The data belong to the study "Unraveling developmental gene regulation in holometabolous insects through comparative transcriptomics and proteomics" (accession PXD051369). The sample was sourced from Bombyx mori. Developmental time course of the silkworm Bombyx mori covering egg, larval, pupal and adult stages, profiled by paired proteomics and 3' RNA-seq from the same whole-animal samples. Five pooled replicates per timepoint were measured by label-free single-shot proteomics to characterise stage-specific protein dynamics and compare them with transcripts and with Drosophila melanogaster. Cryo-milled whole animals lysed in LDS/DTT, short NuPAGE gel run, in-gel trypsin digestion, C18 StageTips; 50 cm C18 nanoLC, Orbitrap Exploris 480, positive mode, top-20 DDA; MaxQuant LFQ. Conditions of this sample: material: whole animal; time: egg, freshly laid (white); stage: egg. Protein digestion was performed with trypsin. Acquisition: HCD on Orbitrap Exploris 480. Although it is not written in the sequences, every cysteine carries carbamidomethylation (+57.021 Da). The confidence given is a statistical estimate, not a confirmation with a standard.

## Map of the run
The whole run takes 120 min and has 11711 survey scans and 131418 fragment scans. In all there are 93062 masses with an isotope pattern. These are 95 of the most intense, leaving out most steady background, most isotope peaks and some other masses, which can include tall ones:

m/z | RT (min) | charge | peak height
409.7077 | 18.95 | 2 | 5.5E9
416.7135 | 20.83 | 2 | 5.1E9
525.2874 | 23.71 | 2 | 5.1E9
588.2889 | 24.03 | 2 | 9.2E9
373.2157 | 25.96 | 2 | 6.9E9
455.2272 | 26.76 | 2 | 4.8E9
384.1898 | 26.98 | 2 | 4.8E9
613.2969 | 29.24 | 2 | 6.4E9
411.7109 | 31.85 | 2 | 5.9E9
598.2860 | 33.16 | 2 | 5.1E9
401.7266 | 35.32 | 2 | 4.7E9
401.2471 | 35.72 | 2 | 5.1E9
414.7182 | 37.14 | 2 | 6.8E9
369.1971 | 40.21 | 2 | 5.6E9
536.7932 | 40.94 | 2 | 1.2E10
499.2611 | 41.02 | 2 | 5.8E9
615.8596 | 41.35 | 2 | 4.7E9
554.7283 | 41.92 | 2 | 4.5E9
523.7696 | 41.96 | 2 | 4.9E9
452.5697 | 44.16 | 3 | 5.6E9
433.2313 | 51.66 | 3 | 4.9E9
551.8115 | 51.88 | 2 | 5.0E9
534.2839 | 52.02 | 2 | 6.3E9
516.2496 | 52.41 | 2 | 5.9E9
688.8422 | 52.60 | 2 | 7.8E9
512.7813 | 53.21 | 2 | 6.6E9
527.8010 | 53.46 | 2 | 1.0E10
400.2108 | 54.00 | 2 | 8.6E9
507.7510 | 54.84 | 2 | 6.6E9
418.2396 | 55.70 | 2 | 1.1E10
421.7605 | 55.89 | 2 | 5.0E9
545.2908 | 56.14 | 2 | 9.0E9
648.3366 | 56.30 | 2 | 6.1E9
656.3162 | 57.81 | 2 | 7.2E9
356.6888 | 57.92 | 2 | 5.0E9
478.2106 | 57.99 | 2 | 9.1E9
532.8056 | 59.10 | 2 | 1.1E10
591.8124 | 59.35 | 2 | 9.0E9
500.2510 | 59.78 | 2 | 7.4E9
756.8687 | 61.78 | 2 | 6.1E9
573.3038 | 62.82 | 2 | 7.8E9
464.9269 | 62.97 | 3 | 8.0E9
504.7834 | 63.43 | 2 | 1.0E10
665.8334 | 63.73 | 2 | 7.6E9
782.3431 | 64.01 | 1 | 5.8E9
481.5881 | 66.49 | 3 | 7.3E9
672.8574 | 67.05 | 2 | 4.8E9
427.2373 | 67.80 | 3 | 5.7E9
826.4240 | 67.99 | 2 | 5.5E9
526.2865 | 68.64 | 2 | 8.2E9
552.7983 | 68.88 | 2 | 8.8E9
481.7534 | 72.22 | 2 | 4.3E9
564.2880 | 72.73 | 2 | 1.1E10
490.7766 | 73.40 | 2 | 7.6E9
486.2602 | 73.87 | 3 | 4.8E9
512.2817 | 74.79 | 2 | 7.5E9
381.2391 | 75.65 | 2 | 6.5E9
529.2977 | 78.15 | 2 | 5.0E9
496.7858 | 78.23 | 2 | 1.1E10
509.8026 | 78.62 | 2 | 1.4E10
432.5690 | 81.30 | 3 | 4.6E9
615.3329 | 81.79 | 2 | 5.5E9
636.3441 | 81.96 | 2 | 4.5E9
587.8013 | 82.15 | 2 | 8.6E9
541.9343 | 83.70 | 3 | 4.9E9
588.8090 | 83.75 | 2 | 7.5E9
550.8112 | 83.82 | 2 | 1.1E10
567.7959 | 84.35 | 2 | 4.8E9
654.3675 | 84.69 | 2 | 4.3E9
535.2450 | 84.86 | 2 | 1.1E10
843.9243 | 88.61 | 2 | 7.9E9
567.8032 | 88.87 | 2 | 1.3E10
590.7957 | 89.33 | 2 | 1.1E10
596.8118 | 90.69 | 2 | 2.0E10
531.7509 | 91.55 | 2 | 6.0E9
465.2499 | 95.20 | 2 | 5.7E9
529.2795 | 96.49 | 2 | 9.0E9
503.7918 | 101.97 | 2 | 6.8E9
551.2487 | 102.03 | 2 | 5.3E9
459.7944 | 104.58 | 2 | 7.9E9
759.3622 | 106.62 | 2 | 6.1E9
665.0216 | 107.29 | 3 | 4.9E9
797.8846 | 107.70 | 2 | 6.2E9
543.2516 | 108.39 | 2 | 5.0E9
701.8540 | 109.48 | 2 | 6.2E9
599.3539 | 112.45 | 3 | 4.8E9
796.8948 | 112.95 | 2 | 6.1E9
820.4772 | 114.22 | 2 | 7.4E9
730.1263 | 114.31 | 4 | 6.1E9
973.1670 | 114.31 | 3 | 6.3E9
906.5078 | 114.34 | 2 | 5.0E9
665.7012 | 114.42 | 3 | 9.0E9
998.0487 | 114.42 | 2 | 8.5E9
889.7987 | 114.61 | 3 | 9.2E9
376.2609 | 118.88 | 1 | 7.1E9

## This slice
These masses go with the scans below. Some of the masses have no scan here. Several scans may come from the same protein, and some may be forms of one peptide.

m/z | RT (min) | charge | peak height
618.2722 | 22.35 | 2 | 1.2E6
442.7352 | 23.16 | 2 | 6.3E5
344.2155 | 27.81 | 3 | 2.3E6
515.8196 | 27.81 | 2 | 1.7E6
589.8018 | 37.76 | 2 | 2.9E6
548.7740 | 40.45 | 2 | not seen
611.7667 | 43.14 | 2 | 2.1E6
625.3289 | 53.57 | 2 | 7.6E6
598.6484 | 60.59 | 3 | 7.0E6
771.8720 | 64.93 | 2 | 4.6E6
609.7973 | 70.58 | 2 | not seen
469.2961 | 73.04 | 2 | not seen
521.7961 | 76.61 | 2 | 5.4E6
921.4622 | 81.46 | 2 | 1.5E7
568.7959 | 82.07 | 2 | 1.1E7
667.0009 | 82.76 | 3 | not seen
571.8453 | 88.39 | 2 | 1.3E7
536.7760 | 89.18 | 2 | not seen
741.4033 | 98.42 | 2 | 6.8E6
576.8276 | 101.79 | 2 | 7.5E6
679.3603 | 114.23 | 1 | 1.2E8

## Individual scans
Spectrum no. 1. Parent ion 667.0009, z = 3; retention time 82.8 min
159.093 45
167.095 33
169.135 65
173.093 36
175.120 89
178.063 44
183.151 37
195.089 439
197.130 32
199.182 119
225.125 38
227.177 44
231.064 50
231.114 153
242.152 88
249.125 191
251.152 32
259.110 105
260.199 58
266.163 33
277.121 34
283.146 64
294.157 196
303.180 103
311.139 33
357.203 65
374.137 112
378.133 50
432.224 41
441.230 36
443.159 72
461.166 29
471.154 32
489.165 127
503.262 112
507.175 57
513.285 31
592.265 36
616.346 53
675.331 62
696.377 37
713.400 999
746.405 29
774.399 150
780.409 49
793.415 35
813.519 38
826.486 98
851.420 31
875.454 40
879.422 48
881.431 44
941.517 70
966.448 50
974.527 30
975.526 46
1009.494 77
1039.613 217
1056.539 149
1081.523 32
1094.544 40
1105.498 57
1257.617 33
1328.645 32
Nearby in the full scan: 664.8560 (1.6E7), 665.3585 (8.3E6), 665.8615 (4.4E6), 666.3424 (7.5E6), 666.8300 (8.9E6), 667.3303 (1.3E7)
Interpreted peaks:
260.20 y2 +LK
851.42 y7
966.45 y8 +D
1094.54 y9 +K
1257.62 y10 +Y
1328.65 y11 +A
879.42 y15(2+)
242.15 b2 +IQ
225.13 b2-NH3
675.33 b12-NH3(2+)
Potential peptides: {"IQTAEQAYKDAFEDELK": 0.90}
From: Hsp90 co-chaperone Cdc37 (CDC37, Q5CCL4)
Further peaks fit a co-eluting peptide: EFDDLPIAEQR (2+), giving y1 175.12, b2 277.12, y2 303.18, y3 432.22, y4 503.26, b4 507.18, y5 616.35, y6 713.40, y7 826.49, y8 941.52, y9 1056.54

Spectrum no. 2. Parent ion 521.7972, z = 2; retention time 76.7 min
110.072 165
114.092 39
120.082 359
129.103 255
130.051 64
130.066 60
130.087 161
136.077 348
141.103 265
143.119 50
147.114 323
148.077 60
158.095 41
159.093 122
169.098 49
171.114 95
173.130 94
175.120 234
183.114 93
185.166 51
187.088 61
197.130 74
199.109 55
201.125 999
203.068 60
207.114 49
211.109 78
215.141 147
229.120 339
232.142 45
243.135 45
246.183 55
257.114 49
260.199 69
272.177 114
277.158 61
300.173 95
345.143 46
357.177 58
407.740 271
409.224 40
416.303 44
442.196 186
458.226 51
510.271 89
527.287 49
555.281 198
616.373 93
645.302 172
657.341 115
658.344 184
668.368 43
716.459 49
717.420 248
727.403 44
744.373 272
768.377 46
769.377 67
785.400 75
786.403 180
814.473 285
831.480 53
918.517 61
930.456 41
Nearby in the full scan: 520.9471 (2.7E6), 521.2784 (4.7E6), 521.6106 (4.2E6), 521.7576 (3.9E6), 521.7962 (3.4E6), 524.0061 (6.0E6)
Interpreted peaks:
147.11 y1 +K
260.20 y2 +I
616.37 y5 +NEL
717.42 y6 +T
814.47 y7 +P
407.74 y7(2+)
229.12 b2 +DL
129.10 y1-H2O
130.09 y1-NH3
300.17 y5-NH3(2+)
211.11 b2-H2O
201.13 a2
345.14 internal-TNE
357.18 internal-NEL
442.20 internal-PTNE
458.23 internal-TNEL
555.28 internal-PTNEL
668.37 internal-PTNELI
Potential peptides: {"DLPTNELIK": 0.80, "something unlisted": 0.20}
From: Carboxylic ester hydrolase (A0A8R2AXK6), if the peptide is right

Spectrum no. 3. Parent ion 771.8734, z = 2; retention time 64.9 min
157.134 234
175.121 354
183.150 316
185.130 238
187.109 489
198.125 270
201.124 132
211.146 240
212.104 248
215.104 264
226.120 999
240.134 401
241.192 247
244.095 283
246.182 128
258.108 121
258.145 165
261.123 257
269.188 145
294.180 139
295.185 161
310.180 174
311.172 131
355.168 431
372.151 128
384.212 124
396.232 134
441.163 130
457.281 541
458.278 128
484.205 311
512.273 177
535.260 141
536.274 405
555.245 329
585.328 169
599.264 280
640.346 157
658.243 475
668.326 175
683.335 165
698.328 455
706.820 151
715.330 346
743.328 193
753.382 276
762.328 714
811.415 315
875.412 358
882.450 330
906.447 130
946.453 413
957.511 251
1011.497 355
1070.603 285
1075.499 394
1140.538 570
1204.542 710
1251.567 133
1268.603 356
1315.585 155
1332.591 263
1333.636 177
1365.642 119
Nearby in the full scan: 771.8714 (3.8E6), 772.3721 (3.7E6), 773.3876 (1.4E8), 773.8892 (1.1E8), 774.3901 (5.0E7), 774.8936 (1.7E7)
Interpreted peaks:
175.12 y1 +R
599.26 y4 +YM[Oxidation]N
762.33 y5 +Y
875.41 y6 +I
946.45 y7 +A
1075.50 y8 +E
1204.54 y9 +E
1332.59 y10 +Q
715.33 y11(2+) +P
211.15 b2 +IP
668.33 b6
698.33 y5-CH4SO
811.42 y6-CH4SO
882.45 y7-CH4SO
1011.50 y8-CH4SO
1140.54 y9-CH4SO
1268.60 y10-CH4SO
1315.59 y10-NH3
683.34 y11-CH4SO(2+)
706.82 y11-NH3(2+)
183.15 a2
484.21 internal-PQEE
555.25 internal-PQEEA
Potential peptides: {"IPQEEAIYYM[Oxidation]NR": 0.99}
From: Hsp90 co-chaperone Cdc37 (CDC37, Q5CCL4)

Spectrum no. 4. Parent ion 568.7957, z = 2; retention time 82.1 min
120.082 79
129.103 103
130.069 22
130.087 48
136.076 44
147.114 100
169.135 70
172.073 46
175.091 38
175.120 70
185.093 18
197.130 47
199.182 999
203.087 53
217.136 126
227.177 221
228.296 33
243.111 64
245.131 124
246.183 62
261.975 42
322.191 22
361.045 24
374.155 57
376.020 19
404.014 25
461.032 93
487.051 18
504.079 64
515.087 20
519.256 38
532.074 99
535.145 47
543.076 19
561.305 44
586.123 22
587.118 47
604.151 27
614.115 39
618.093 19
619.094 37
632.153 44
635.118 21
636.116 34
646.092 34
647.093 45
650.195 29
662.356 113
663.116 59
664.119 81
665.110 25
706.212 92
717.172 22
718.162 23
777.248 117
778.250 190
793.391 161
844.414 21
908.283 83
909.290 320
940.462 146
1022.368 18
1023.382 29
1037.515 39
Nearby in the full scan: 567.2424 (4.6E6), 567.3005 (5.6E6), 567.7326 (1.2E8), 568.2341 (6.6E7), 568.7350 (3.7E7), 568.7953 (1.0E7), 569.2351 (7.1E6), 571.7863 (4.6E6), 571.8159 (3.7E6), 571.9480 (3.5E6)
Interpreted peaks:
175.12 y1 +R
561.31 y5
662.36 y6 +T
793.39 y7 +M
940.46 y8 +F
1037.52 y9 +P
519.26 y9(2+)
197.13 b2 +VP
169.14 a2
120.08 imm F
Potential peptides: {"VPFMTGLSER": 0.99}
From: Carboxylic ester hydrolase (A0A8R2AXK6)

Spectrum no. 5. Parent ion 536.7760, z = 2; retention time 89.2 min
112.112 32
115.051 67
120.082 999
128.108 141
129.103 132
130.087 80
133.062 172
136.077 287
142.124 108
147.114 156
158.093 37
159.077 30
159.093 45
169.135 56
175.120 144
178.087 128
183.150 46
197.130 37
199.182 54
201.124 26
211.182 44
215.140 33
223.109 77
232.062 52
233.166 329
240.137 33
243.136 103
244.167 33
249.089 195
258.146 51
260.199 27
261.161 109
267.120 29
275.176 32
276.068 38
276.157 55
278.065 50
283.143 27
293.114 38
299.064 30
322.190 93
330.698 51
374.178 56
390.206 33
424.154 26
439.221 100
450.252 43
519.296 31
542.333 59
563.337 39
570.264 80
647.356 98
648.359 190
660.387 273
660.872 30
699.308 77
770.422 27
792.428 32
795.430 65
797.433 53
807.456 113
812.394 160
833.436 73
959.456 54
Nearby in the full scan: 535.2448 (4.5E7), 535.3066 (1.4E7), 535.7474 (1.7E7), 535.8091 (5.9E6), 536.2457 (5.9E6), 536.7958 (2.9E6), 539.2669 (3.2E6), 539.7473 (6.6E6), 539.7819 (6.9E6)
Interpreted peaks:
147.11 y1 +K
276.16 y2 +E
439.22 y3 +Y
570.26 y4 +M
699.31 y5 +E
812.39 y6 +L
959.46 y7 +F
261.16 b2 +LF
129.10 y1-H2O
130.09 y1-NH3
258.15 y2-H2O
233.17 a2
215.14 internal-LE-CO
243.14 internal-LE
293.11 internal-YE
374.18 internal-LEM
390.21 internal-FLE
424.15 internal-EMY
120.08 imm F
136.08 imm Y
Potential peptides: {"LFLEMYEK": 0.99}
From: Carboxylic ester hydrolase (A0A8R2AXK6)

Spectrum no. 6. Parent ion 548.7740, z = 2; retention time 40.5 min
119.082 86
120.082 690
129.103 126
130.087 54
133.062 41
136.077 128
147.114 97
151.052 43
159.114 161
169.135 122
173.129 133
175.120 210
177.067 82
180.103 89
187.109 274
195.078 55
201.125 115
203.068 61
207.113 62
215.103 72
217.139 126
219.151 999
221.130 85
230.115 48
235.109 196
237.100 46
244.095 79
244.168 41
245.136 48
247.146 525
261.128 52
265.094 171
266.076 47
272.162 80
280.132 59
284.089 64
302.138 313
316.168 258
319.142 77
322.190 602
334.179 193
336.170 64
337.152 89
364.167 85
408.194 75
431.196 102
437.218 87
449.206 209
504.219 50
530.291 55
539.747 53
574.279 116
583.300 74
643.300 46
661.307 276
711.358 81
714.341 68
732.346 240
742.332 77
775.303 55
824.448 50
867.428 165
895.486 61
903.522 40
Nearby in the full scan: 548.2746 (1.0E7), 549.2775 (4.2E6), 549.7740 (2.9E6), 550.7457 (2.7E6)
Interpreted peaks: nothing assigned
Potential peptides: no reliable match

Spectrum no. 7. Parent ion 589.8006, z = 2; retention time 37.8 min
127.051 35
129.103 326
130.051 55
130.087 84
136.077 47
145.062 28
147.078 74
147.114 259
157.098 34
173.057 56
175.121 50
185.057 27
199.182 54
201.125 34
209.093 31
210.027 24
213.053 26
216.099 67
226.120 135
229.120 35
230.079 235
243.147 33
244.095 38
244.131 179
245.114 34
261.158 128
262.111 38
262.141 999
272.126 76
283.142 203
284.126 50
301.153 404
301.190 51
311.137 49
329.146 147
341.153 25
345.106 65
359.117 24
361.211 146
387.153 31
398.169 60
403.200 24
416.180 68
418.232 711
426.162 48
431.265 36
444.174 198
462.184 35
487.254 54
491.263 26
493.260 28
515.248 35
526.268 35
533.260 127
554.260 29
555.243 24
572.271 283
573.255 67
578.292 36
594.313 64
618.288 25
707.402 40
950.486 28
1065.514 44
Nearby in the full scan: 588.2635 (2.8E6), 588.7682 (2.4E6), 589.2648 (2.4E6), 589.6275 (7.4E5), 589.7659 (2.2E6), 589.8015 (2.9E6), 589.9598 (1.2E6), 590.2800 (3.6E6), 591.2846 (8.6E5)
Interpreted peaks:
147.11 y1 +K
493.26 y5
594.31 y6 +T
707.40 y7 +I
950.49 y9 +NE
1065.51 y10 +D
533.26 y10(2+)
229.12 b2 +ID
129.10 y1-H2O
130.09 y1-NH3
201.13 a2
Potential peptides: {"IDNEITSTASK": 0.90}
From: Serine/threonine-protein kinase RIO3 (A0A8R2AKY5)

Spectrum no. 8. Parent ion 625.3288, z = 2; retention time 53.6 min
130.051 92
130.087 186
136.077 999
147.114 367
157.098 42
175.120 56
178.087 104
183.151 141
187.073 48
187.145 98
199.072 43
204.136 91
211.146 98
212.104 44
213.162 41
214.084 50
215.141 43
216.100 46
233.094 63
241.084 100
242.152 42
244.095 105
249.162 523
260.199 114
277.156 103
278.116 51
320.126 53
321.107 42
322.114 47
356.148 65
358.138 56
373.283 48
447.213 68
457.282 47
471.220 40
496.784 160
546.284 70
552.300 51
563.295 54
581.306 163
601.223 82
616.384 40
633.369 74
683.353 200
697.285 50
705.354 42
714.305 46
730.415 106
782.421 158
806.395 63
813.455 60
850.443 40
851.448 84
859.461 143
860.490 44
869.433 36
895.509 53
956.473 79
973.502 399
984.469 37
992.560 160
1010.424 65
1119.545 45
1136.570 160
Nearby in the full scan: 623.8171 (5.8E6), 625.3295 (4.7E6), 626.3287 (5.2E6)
Interpreted peaks:
147.11 y1 +K
260.20 y2 +I
373.28 y3 +L
730.42 y6 +NNE
859.46 y7 +E
973.50 y8 +N
1136.57 y9 +Y
277.16 b2 +IY
130.09 y1-NH3
956.47 y8-NH3
1119.55 y9-NH3
249.16 a2
216.10 internal-NE-CO
244.10 internal-NE
278.12 internal-YN
358.14 internal-NEN
471.22 internal-NNEL
136.08 imm Y
Potential peptides: {"IYNENNELIK": 0.99}
From: Ig-like domain-containing protein (A0A8R2LZ63)

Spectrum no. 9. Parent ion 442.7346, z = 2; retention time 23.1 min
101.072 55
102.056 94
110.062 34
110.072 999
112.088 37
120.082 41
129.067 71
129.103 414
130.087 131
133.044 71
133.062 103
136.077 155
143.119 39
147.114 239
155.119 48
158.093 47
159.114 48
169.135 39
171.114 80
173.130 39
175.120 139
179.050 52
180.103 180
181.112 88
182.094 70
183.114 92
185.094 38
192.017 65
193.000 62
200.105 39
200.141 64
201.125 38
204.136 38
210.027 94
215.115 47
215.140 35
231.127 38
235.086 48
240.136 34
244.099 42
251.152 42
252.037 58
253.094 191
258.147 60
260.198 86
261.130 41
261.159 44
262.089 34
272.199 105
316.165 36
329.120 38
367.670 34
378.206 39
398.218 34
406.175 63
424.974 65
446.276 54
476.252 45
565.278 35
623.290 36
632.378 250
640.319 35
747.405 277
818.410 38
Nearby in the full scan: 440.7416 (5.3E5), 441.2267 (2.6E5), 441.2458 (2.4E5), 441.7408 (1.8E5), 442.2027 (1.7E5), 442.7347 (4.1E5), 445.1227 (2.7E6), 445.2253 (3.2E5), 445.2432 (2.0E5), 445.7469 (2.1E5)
Interpreted peaks:
175.12 y1 +R
446.28 y4 +ITG
632.38 y6 +SV
747.41 y7 +D
253.09 b2 +HD
158.09 y1-NH3
215.12 y2-NH3
316.17 y3-NH3
235.09 b2-H2O
110.07 imm H
112.09 imm R-NH3
Potential peptides: {"HDSVITGR": 0.99}
From: Serine/threonine-protein kinase RIO3 (A0A8R2AKY5)

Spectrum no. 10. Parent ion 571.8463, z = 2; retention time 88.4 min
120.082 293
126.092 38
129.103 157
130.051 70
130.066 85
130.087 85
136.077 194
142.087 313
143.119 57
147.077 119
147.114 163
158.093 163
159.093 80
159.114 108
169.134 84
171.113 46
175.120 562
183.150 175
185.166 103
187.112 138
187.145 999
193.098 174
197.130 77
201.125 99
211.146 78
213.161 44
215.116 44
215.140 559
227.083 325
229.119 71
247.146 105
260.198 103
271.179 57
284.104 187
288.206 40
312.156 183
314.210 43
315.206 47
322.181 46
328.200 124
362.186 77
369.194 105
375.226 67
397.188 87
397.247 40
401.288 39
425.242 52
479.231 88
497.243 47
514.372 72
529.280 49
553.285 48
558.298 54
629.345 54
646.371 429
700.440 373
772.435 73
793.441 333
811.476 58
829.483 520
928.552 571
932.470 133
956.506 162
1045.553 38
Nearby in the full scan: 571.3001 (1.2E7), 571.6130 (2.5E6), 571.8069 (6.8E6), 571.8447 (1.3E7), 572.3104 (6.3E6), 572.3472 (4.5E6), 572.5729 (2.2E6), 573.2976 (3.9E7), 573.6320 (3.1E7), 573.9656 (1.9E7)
Interpreted peaks:
175.12 y1 +R
288.21 y2 +I
401.29 y3 +I
514.37 y4 +L
700.44 y6 +GE
829.48 y7 +E
928.55 y8 +V
215.14 b2 +TL
314.21 b3 +V
158.09 y1-NH3
271.18 y2-NH3
811.48 y7-H2O
197.13 b2-H2O
425.24 b4-H2O
187.15 a2
185.17 internal-LV-CO
201.13 internal-VE-CO
213.16 internal-LV
229.12 internal-VE
Potential peptides: {"TLVEGELIIR": 0.99}
From: cAMP-dependent protein kinase type II regulatory subunit (100126870, A8WFD8)

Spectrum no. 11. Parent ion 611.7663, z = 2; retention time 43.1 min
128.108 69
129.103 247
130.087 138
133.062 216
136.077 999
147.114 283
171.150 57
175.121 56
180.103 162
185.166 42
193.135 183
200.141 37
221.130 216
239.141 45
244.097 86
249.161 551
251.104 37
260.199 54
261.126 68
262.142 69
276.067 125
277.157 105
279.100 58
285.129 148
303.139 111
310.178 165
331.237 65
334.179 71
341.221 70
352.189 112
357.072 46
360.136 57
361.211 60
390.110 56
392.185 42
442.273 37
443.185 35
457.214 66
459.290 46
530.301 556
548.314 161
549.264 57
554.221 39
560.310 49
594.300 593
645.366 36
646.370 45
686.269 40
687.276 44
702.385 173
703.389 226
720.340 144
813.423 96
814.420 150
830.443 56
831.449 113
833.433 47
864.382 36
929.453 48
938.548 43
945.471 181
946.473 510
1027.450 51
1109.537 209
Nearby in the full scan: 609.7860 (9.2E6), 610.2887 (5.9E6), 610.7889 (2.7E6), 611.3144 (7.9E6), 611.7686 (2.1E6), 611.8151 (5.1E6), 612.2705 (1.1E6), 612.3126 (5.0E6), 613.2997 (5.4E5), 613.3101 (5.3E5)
Interpreted peaks:
147.11 y1 +K
262.14 y2 +D
361.21 y3 +V
560.31 y5 +AQ
720.34 y6 +C
833.43 y7 +I
276.07 b2 +DC
390.11 b3 +N
129.10 y1-H2O
130.09 y1-NH3
929.45 y8-H2O
Potential peptides: {"DCNICAQVDK": 0.90}
From: Carboxylic ester hydrolase (A0A8R2AXK6)
Further peaks fit a co-eluting peptide: IYDQGGEQALK (2+), giving y2 260.20, b2 277.16, y3 331.24, b3 392.19, y6 645.37, y7 702.39, y8 830.44, y9 945.47

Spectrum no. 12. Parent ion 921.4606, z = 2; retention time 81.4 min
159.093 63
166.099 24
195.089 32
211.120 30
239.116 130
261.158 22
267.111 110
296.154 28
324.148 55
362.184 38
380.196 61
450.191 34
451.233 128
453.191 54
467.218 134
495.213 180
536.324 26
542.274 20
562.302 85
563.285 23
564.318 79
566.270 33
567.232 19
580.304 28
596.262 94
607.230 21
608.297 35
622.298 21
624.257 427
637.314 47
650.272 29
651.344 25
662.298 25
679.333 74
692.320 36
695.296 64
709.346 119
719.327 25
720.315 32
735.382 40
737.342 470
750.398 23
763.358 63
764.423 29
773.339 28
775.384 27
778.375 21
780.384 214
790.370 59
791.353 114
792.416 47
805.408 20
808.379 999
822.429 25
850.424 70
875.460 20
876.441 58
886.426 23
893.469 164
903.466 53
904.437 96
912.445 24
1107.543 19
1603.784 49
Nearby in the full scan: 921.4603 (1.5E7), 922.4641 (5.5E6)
Interpreted peaks: nothing assigned
Potential peptides: no confident match

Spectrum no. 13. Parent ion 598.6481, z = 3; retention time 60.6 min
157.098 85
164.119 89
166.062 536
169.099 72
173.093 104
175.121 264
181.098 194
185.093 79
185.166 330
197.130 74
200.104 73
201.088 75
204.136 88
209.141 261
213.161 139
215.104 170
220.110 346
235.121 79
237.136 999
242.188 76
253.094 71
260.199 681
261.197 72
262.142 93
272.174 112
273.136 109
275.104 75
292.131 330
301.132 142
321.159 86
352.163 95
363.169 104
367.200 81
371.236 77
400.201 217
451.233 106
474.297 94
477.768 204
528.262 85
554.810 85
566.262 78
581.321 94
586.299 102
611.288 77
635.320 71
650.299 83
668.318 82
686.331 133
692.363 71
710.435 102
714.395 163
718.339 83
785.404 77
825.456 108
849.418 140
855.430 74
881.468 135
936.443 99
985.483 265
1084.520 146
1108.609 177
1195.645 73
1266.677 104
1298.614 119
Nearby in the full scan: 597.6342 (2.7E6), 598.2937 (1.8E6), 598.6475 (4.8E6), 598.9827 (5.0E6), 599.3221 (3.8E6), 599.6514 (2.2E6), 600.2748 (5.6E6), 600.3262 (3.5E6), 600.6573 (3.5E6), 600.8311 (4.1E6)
Interpreted peaks:
260.20 y2 +LK
474.30 y4 +VD
710.44 y6 +HV
825.46 y7 +D
1108.61 y10 +PSV
554.81 y10(2+)
1195.65 y11 +S
1266.68 y12 +A
237.14 b2 +VH
400.20 b3 +Y
528.26 b4 +Q
686.33 b6 +AS
1084.52 b10
611.29 b11(2+) +H
242.19 y2-H2O
668.32 b6-H2O
209.14 a2
352.16 internal-VDH
363.17 internal-YQA
451.23 internal-VDHV
635.32 internal-PSVDHV
Potential peptides: {"VHYQASPSVDHVVDLK": 0.99}
From: Ig-like domain-containing protein (A0A8R2LZ63)

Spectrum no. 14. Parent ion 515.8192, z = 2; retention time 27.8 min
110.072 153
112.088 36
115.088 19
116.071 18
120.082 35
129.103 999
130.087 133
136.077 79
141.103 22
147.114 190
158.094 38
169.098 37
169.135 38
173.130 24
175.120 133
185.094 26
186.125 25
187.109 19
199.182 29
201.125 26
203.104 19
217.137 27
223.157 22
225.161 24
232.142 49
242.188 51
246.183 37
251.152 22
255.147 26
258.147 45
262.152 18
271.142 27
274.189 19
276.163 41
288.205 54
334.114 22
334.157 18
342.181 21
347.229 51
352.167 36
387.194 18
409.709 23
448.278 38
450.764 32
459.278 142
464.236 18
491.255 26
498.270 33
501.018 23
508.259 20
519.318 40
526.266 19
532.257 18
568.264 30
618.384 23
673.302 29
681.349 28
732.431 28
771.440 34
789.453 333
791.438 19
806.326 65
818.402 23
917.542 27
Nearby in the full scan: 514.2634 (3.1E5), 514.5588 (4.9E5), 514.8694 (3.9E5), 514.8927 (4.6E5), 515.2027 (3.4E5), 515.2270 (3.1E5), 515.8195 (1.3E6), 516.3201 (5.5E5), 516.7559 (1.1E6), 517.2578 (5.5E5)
Interpreted peaks:
147.11 y1 +K
246.18 y2 +V
347.23 y3 +T
448.28 y4 +T
519.32 y5 +A
618.38 y6 +V
732.43 y7 +N
789.45 y8 +G
917.54 y9 +K
459.28 y9(2+)
242.19 b2 +LK
129.10 y1-H2O
130.09 y1-NH3
771.44 y8-H2O
450.76 y9-NH3(2+)
225.16 b2-NH3
271.14 internal-GNV
342.18 internal-GNVA
Potential peptides: {"LKGNVATTVK": 0.99}
From: Carboxylic ester hydrolase (A0A8R2AXK6)

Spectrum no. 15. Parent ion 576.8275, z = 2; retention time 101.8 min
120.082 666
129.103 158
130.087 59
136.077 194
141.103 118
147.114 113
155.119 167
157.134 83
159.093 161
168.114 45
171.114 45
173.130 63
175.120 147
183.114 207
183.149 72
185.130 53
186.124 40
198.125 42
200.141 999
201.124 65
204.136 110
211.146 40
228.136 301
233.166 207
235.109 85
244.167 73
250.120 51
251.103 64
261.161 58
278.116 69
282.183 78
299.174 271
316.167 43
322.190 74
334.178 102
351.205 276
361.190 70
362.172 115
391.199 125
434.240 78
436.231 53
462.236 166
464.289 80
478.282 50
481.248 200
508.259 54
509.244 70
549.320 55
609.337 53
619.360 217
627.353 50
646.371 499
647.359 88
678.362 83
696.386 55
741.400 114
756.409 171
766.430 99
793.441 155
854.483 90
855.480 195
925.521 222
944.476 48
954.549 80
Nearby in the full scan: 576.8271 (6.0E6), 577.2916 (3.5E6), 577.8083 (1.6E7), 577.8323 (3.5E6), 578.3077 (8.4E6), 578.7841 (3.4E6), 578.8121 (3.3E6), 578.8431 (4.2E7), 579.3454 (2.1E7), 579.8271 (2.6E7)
Interpreted peaks:
147.11 y1 +K
204.14 y2 +G
351.21 y3 +F
464.29 y4 +I
627.35 y5 +Y
741.40 y6 +N
854.48 y7 +I
925.52 y8 +A
228.14 b2 +NI
299.17 b3 +A
129.10 y1-H2O
130.09 y1-NH3
186.12 y2-H2O
334.18 y3-NH3
200.14 a2
157.13 internal-IA-CO
185.13 internal-IA
233.17 internal-IF-CO
250.12 internal-NY-CO
261.16 internal-IF
278.12 internal-NY
391.20 internal-INY
462.24 internal-AINY
481.25 internal-YIFG
120.08 imm F
136.08 imm Y
Potential peptides: {"NIAINYIFGK": 0.99}
From: F-box domain-containing protein (A0A8R1WGV8)

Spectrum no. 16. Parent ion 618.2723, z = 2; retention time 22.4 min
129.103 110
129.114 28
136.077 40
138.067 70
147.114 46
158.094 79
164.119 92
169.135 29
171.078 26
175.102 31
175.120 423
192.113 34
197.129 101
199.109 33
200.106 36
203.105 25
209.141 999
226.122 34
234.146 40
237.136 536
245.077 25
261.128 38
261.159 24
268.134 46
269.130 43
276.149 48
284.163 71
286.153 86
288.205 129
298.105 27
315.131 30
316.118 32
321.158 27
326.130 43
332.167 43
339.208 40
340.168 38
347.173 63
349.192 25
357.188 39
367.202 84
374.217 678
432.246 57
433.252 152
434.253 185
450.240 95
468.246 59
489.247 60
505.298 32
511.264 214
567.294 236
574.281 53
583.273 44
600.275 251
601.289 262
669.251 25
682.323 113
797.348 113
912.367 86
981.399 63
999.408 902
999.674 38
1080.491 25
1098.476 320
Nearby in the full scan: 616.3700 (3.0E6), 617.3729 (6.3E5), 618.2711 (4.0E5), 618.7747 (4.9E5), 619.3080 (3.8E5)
Interpreted peaks:
175.12 y1 +R
567.29 y5
682.32 y6 +D
797.35 y7 +D
912.37 y8 +D
999.41 y9 +S
1098.48 y10 +V
237.14 b2 +HV
669.25 b6
158.09 y1-NH3
321.16 y2-NH3
981.40 y9-H2O
209.14 a2
129.11 imm R
136.08 imm Y
Potential peptides: {"HVSDDDAGTYR": 0.99}
From: Ig-like domain-containing protein (A0A8R2LZ63)

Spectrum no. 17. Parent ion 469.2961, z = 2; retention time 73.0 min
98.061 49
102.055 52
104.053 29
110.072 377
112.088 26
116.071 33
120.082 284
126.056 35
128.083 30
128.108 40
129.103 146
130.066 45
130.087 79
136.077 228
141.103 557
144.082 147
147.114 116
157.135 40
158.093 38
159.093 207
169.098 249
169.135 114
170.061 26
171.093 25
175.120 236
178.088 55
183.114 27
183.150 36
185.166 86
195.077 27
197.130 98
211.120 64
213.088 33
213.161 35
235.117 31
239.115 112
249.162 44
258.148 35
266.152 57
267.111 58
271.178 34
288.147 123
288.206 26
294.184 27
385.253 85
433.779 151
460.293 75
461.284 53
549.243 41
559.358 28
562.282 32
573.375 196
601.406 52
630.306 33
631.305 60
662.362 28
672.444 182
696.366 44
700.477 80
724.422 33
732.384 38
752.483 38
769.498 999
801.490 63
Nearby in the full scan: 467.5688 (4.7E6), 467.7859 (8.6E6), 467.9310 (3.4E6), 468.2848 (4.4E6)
Interpreted peaks:
175.12 y1 +R
288.21 y2 +I
460.29 y4 +TA
573.38 y5 +L
672.44 y6 +V
769.50 y7 +P
385.25 y7(2+)
433.78 y8(2+) +P
169.10 b2 +AP
266.15 b3 +P
158.09 y1-NH3
271.18 y2-NH3
141.10 a2
169.14 internal-PV-CO
185.17 internal-VL-CO
197.13 internal-PV
213.16 internal-VL
294.18 internal-PPV
112.09 imm R-NH3
Potential peptides: {"APPVLTAIR": 0.99}
From: Flavin-containing monooxygenase (FMO1, D7PGZ3)

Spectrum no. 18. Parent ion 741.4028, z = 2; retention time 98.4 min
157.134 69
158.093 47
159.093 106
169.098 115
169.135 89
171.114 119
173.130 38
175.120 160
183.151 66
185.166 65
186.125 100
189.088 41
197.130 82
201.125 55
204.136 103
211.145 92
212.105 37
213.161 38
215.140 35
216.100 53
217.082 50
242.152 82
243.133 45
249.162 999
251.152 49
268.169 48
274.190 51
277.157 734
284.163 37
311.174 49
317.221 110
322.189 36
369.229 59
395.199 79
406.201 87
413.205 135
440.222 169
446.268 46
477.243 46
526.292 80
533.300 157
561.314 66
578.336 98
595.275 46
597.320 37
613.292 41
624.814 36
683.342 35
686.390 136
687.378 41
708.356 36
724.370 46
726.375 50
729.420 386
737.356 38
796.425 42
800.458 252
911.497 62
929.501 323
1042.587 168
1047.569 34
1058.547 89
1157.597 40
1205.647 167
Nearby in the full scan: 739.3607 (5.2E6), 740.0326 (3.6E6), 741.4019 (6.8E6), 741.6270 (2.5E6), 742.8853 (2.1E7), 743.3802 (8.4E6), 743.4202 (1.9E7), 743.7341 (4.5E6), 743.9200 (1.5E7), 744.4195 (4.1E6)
Interpreted peaks:
204.14 y2 +GK
317.22 y3 +I
446.27 y4 +E
533.30 y5 +S
729.42 y7 +PV
800.46 y8 +A
929.50 y9 +E
1042.59 y10 +I
1205.65 y11 +Y
277.16 b2 +YL
440.22 b3 +Y
186.13 y2-H2O
911.50 y9-H2O
249.16 a2
169.10 internal-AP
169.14 internal-PV-CO
171.11 internal-IG
189.09 internal-SE-CO
197.13 internal-PV
217.08 internal-SE
268.17 internal-APV
284.16 internal-PVS
406.20 internal-YIE
413.21 internal-PVSE
526.29 internal-PVSEI
Potential peptides: {"YLYIEAPVSEIGK": 0.99}
From: F-box domain-containing protein (A0A8R1WGV8)

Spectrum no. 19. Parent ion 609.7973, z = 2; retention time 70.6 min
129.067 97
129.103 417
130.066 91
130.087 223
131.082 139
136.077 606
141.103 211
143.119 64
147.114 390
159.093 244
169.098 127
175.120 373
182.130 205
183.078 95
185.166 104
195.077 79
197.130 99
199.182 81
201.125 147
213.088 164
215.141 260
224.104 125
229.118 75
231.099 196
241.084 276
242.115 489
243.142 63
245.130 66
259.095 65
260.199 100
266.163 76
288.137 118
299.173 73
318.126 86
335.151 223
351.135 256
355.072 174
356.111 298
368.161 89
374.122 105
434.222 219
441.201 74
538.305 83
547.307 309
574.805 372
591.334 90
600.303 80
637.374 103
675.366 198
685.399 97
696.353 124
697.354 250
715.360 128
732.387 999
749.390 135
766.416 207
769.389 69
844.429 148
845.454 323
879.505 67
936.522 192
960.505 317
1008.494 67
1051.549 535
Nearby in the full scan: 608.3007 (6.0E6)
Interpreted peaks:
175.12 y1 +R
335.15 y2 +C
434.22 y3 +V
547.31 y4 +L
675.37 y5 +Q
732.39 y6 +G
960.51 y8 +DL
259.10 b2 +EE
374.12 b3 +D
318.13 y2-NH3
715.36 y6-NH3
241.08 b2-H2O
356.11 b3-H2O
231.10 a2
299.17 internal-LGQ
Potential peptides: {"EEDLGQLVCR": 0.99}
From: Ig-like domain-containing protein (A0A8R2LZ63)
Further peaks fit a co-eluting peptide: APDGLEVTYVR (2+), giving b2 169.10, y4 538.31, y5 637.37, y6 766.42, y7 879.51, y8 936.52, y9 1051.55

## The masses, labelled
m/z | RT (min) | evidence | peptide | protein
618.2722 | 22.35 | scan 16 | HVSDDDAGTYR | Ig-like domain-containing protein (A0A8R2LZ63)
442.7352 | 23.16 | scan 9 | HDSVITGR | Serine/threonine-protein kinase RIO3 (A0A8R2AKY5)
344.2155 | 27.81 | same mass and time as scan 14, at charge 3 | LKGNVATTVK | Carboxylic ester hydrolase (A0A8R2AXK6)
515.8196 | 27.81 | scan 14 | LKGNVATTVK | Carboxylic ester hydrolase (A0A8R2AXK6)
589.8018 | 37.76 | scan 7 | IDNEITSTASK | Serine/threonine-protein kinase RIO3 (A0A8R2AKY5)
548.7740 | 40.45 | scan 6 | no label | -
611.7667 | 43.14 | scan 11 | DCNICAQVDK | Carboxylic ester hydrolase (A0A8R2AXK6)
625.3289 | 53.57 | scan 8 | IYNENNELIK | Ig-like domain-containing protein (A0A8R2LZ63)
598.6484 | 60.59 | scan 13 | VHYQASPSVDHVVDLK | Ig-like domain-containing protein (A0A8R2LZ63)
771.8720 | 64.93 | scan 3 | IPQEEAIYYM[Oxidation]NR | CDC37
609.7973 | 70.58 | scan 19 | EEDLGQLVCR | Ig-like domain-containing protein (A0A8R2LZ63)
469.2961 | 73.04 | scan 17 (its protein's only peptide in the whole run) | APPVLTAIR | FMO1 (rests on one peptide)
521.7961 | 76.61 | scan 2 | DLPTNELIK (uncertain) | Carboxylic ester hydrolase (A0A8R2AXK6), if the peptide is right
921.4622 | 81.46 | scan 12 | no label | -
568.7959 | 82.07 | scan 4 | VPFMTGLSER | Carboxylic ester hydrolase (A0A8R2AXK6)
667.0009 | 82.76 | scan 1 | IQTAEQAYKDAFEDELK | CDC37
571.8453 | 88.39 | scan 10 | TLVEGELIIR | cAMP-dependent protein kinase type II regulatory subunit (A8WFD8)
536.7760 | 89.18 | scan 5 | LFLEMYEK | Carboxylic ester hydrolase (A0A8R2AXK6)
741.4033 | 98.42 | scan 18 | YLYIEAPVSEIGK | F-box domain-containing protein (A0A8R1WGV8)
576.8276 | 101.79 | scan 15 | NIAINYIFGK | F-box domain-containing protein (A0A8R1WGV8)
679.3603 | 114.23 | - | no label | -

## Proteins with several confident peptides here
- Scans 1 and 3: 2 peptides of Hsp90 co-chaperone Cdc37 (CDC37, Q5CCL4). These scans cover residues 240-256 and 323-334 of its 372 residues.
- Scans 4, 5, 11 and 14: 4 peptides of Carboxylic ester hydrolase (A0A8R2AXK6). These scans cover residues 13-22, 62-71, 315-324 and 521-528 of its 533 residues. Scan 2 may belong here too.
- Scans 7 and 9: 2 peptides of Serine/threonine-protein kinase RIO3 (A0A8R2AKY5). These scans cover residues 164-171 and 552-562 of its 601 residues.
- Scans 8, 13, 16 and 19: 4 peptides of Ig-like domain-containing protein (A0A8R2LZ63). These scans cover residues 99-109, 112-127, 137-146 and 404-413 of its 650 residues.
- Scans 15 and 18: 2 peptides of F-box domain-containing protein (A0A8R1WGV8). These scans cover residues 127-136 and 519-531 of its 585 residues.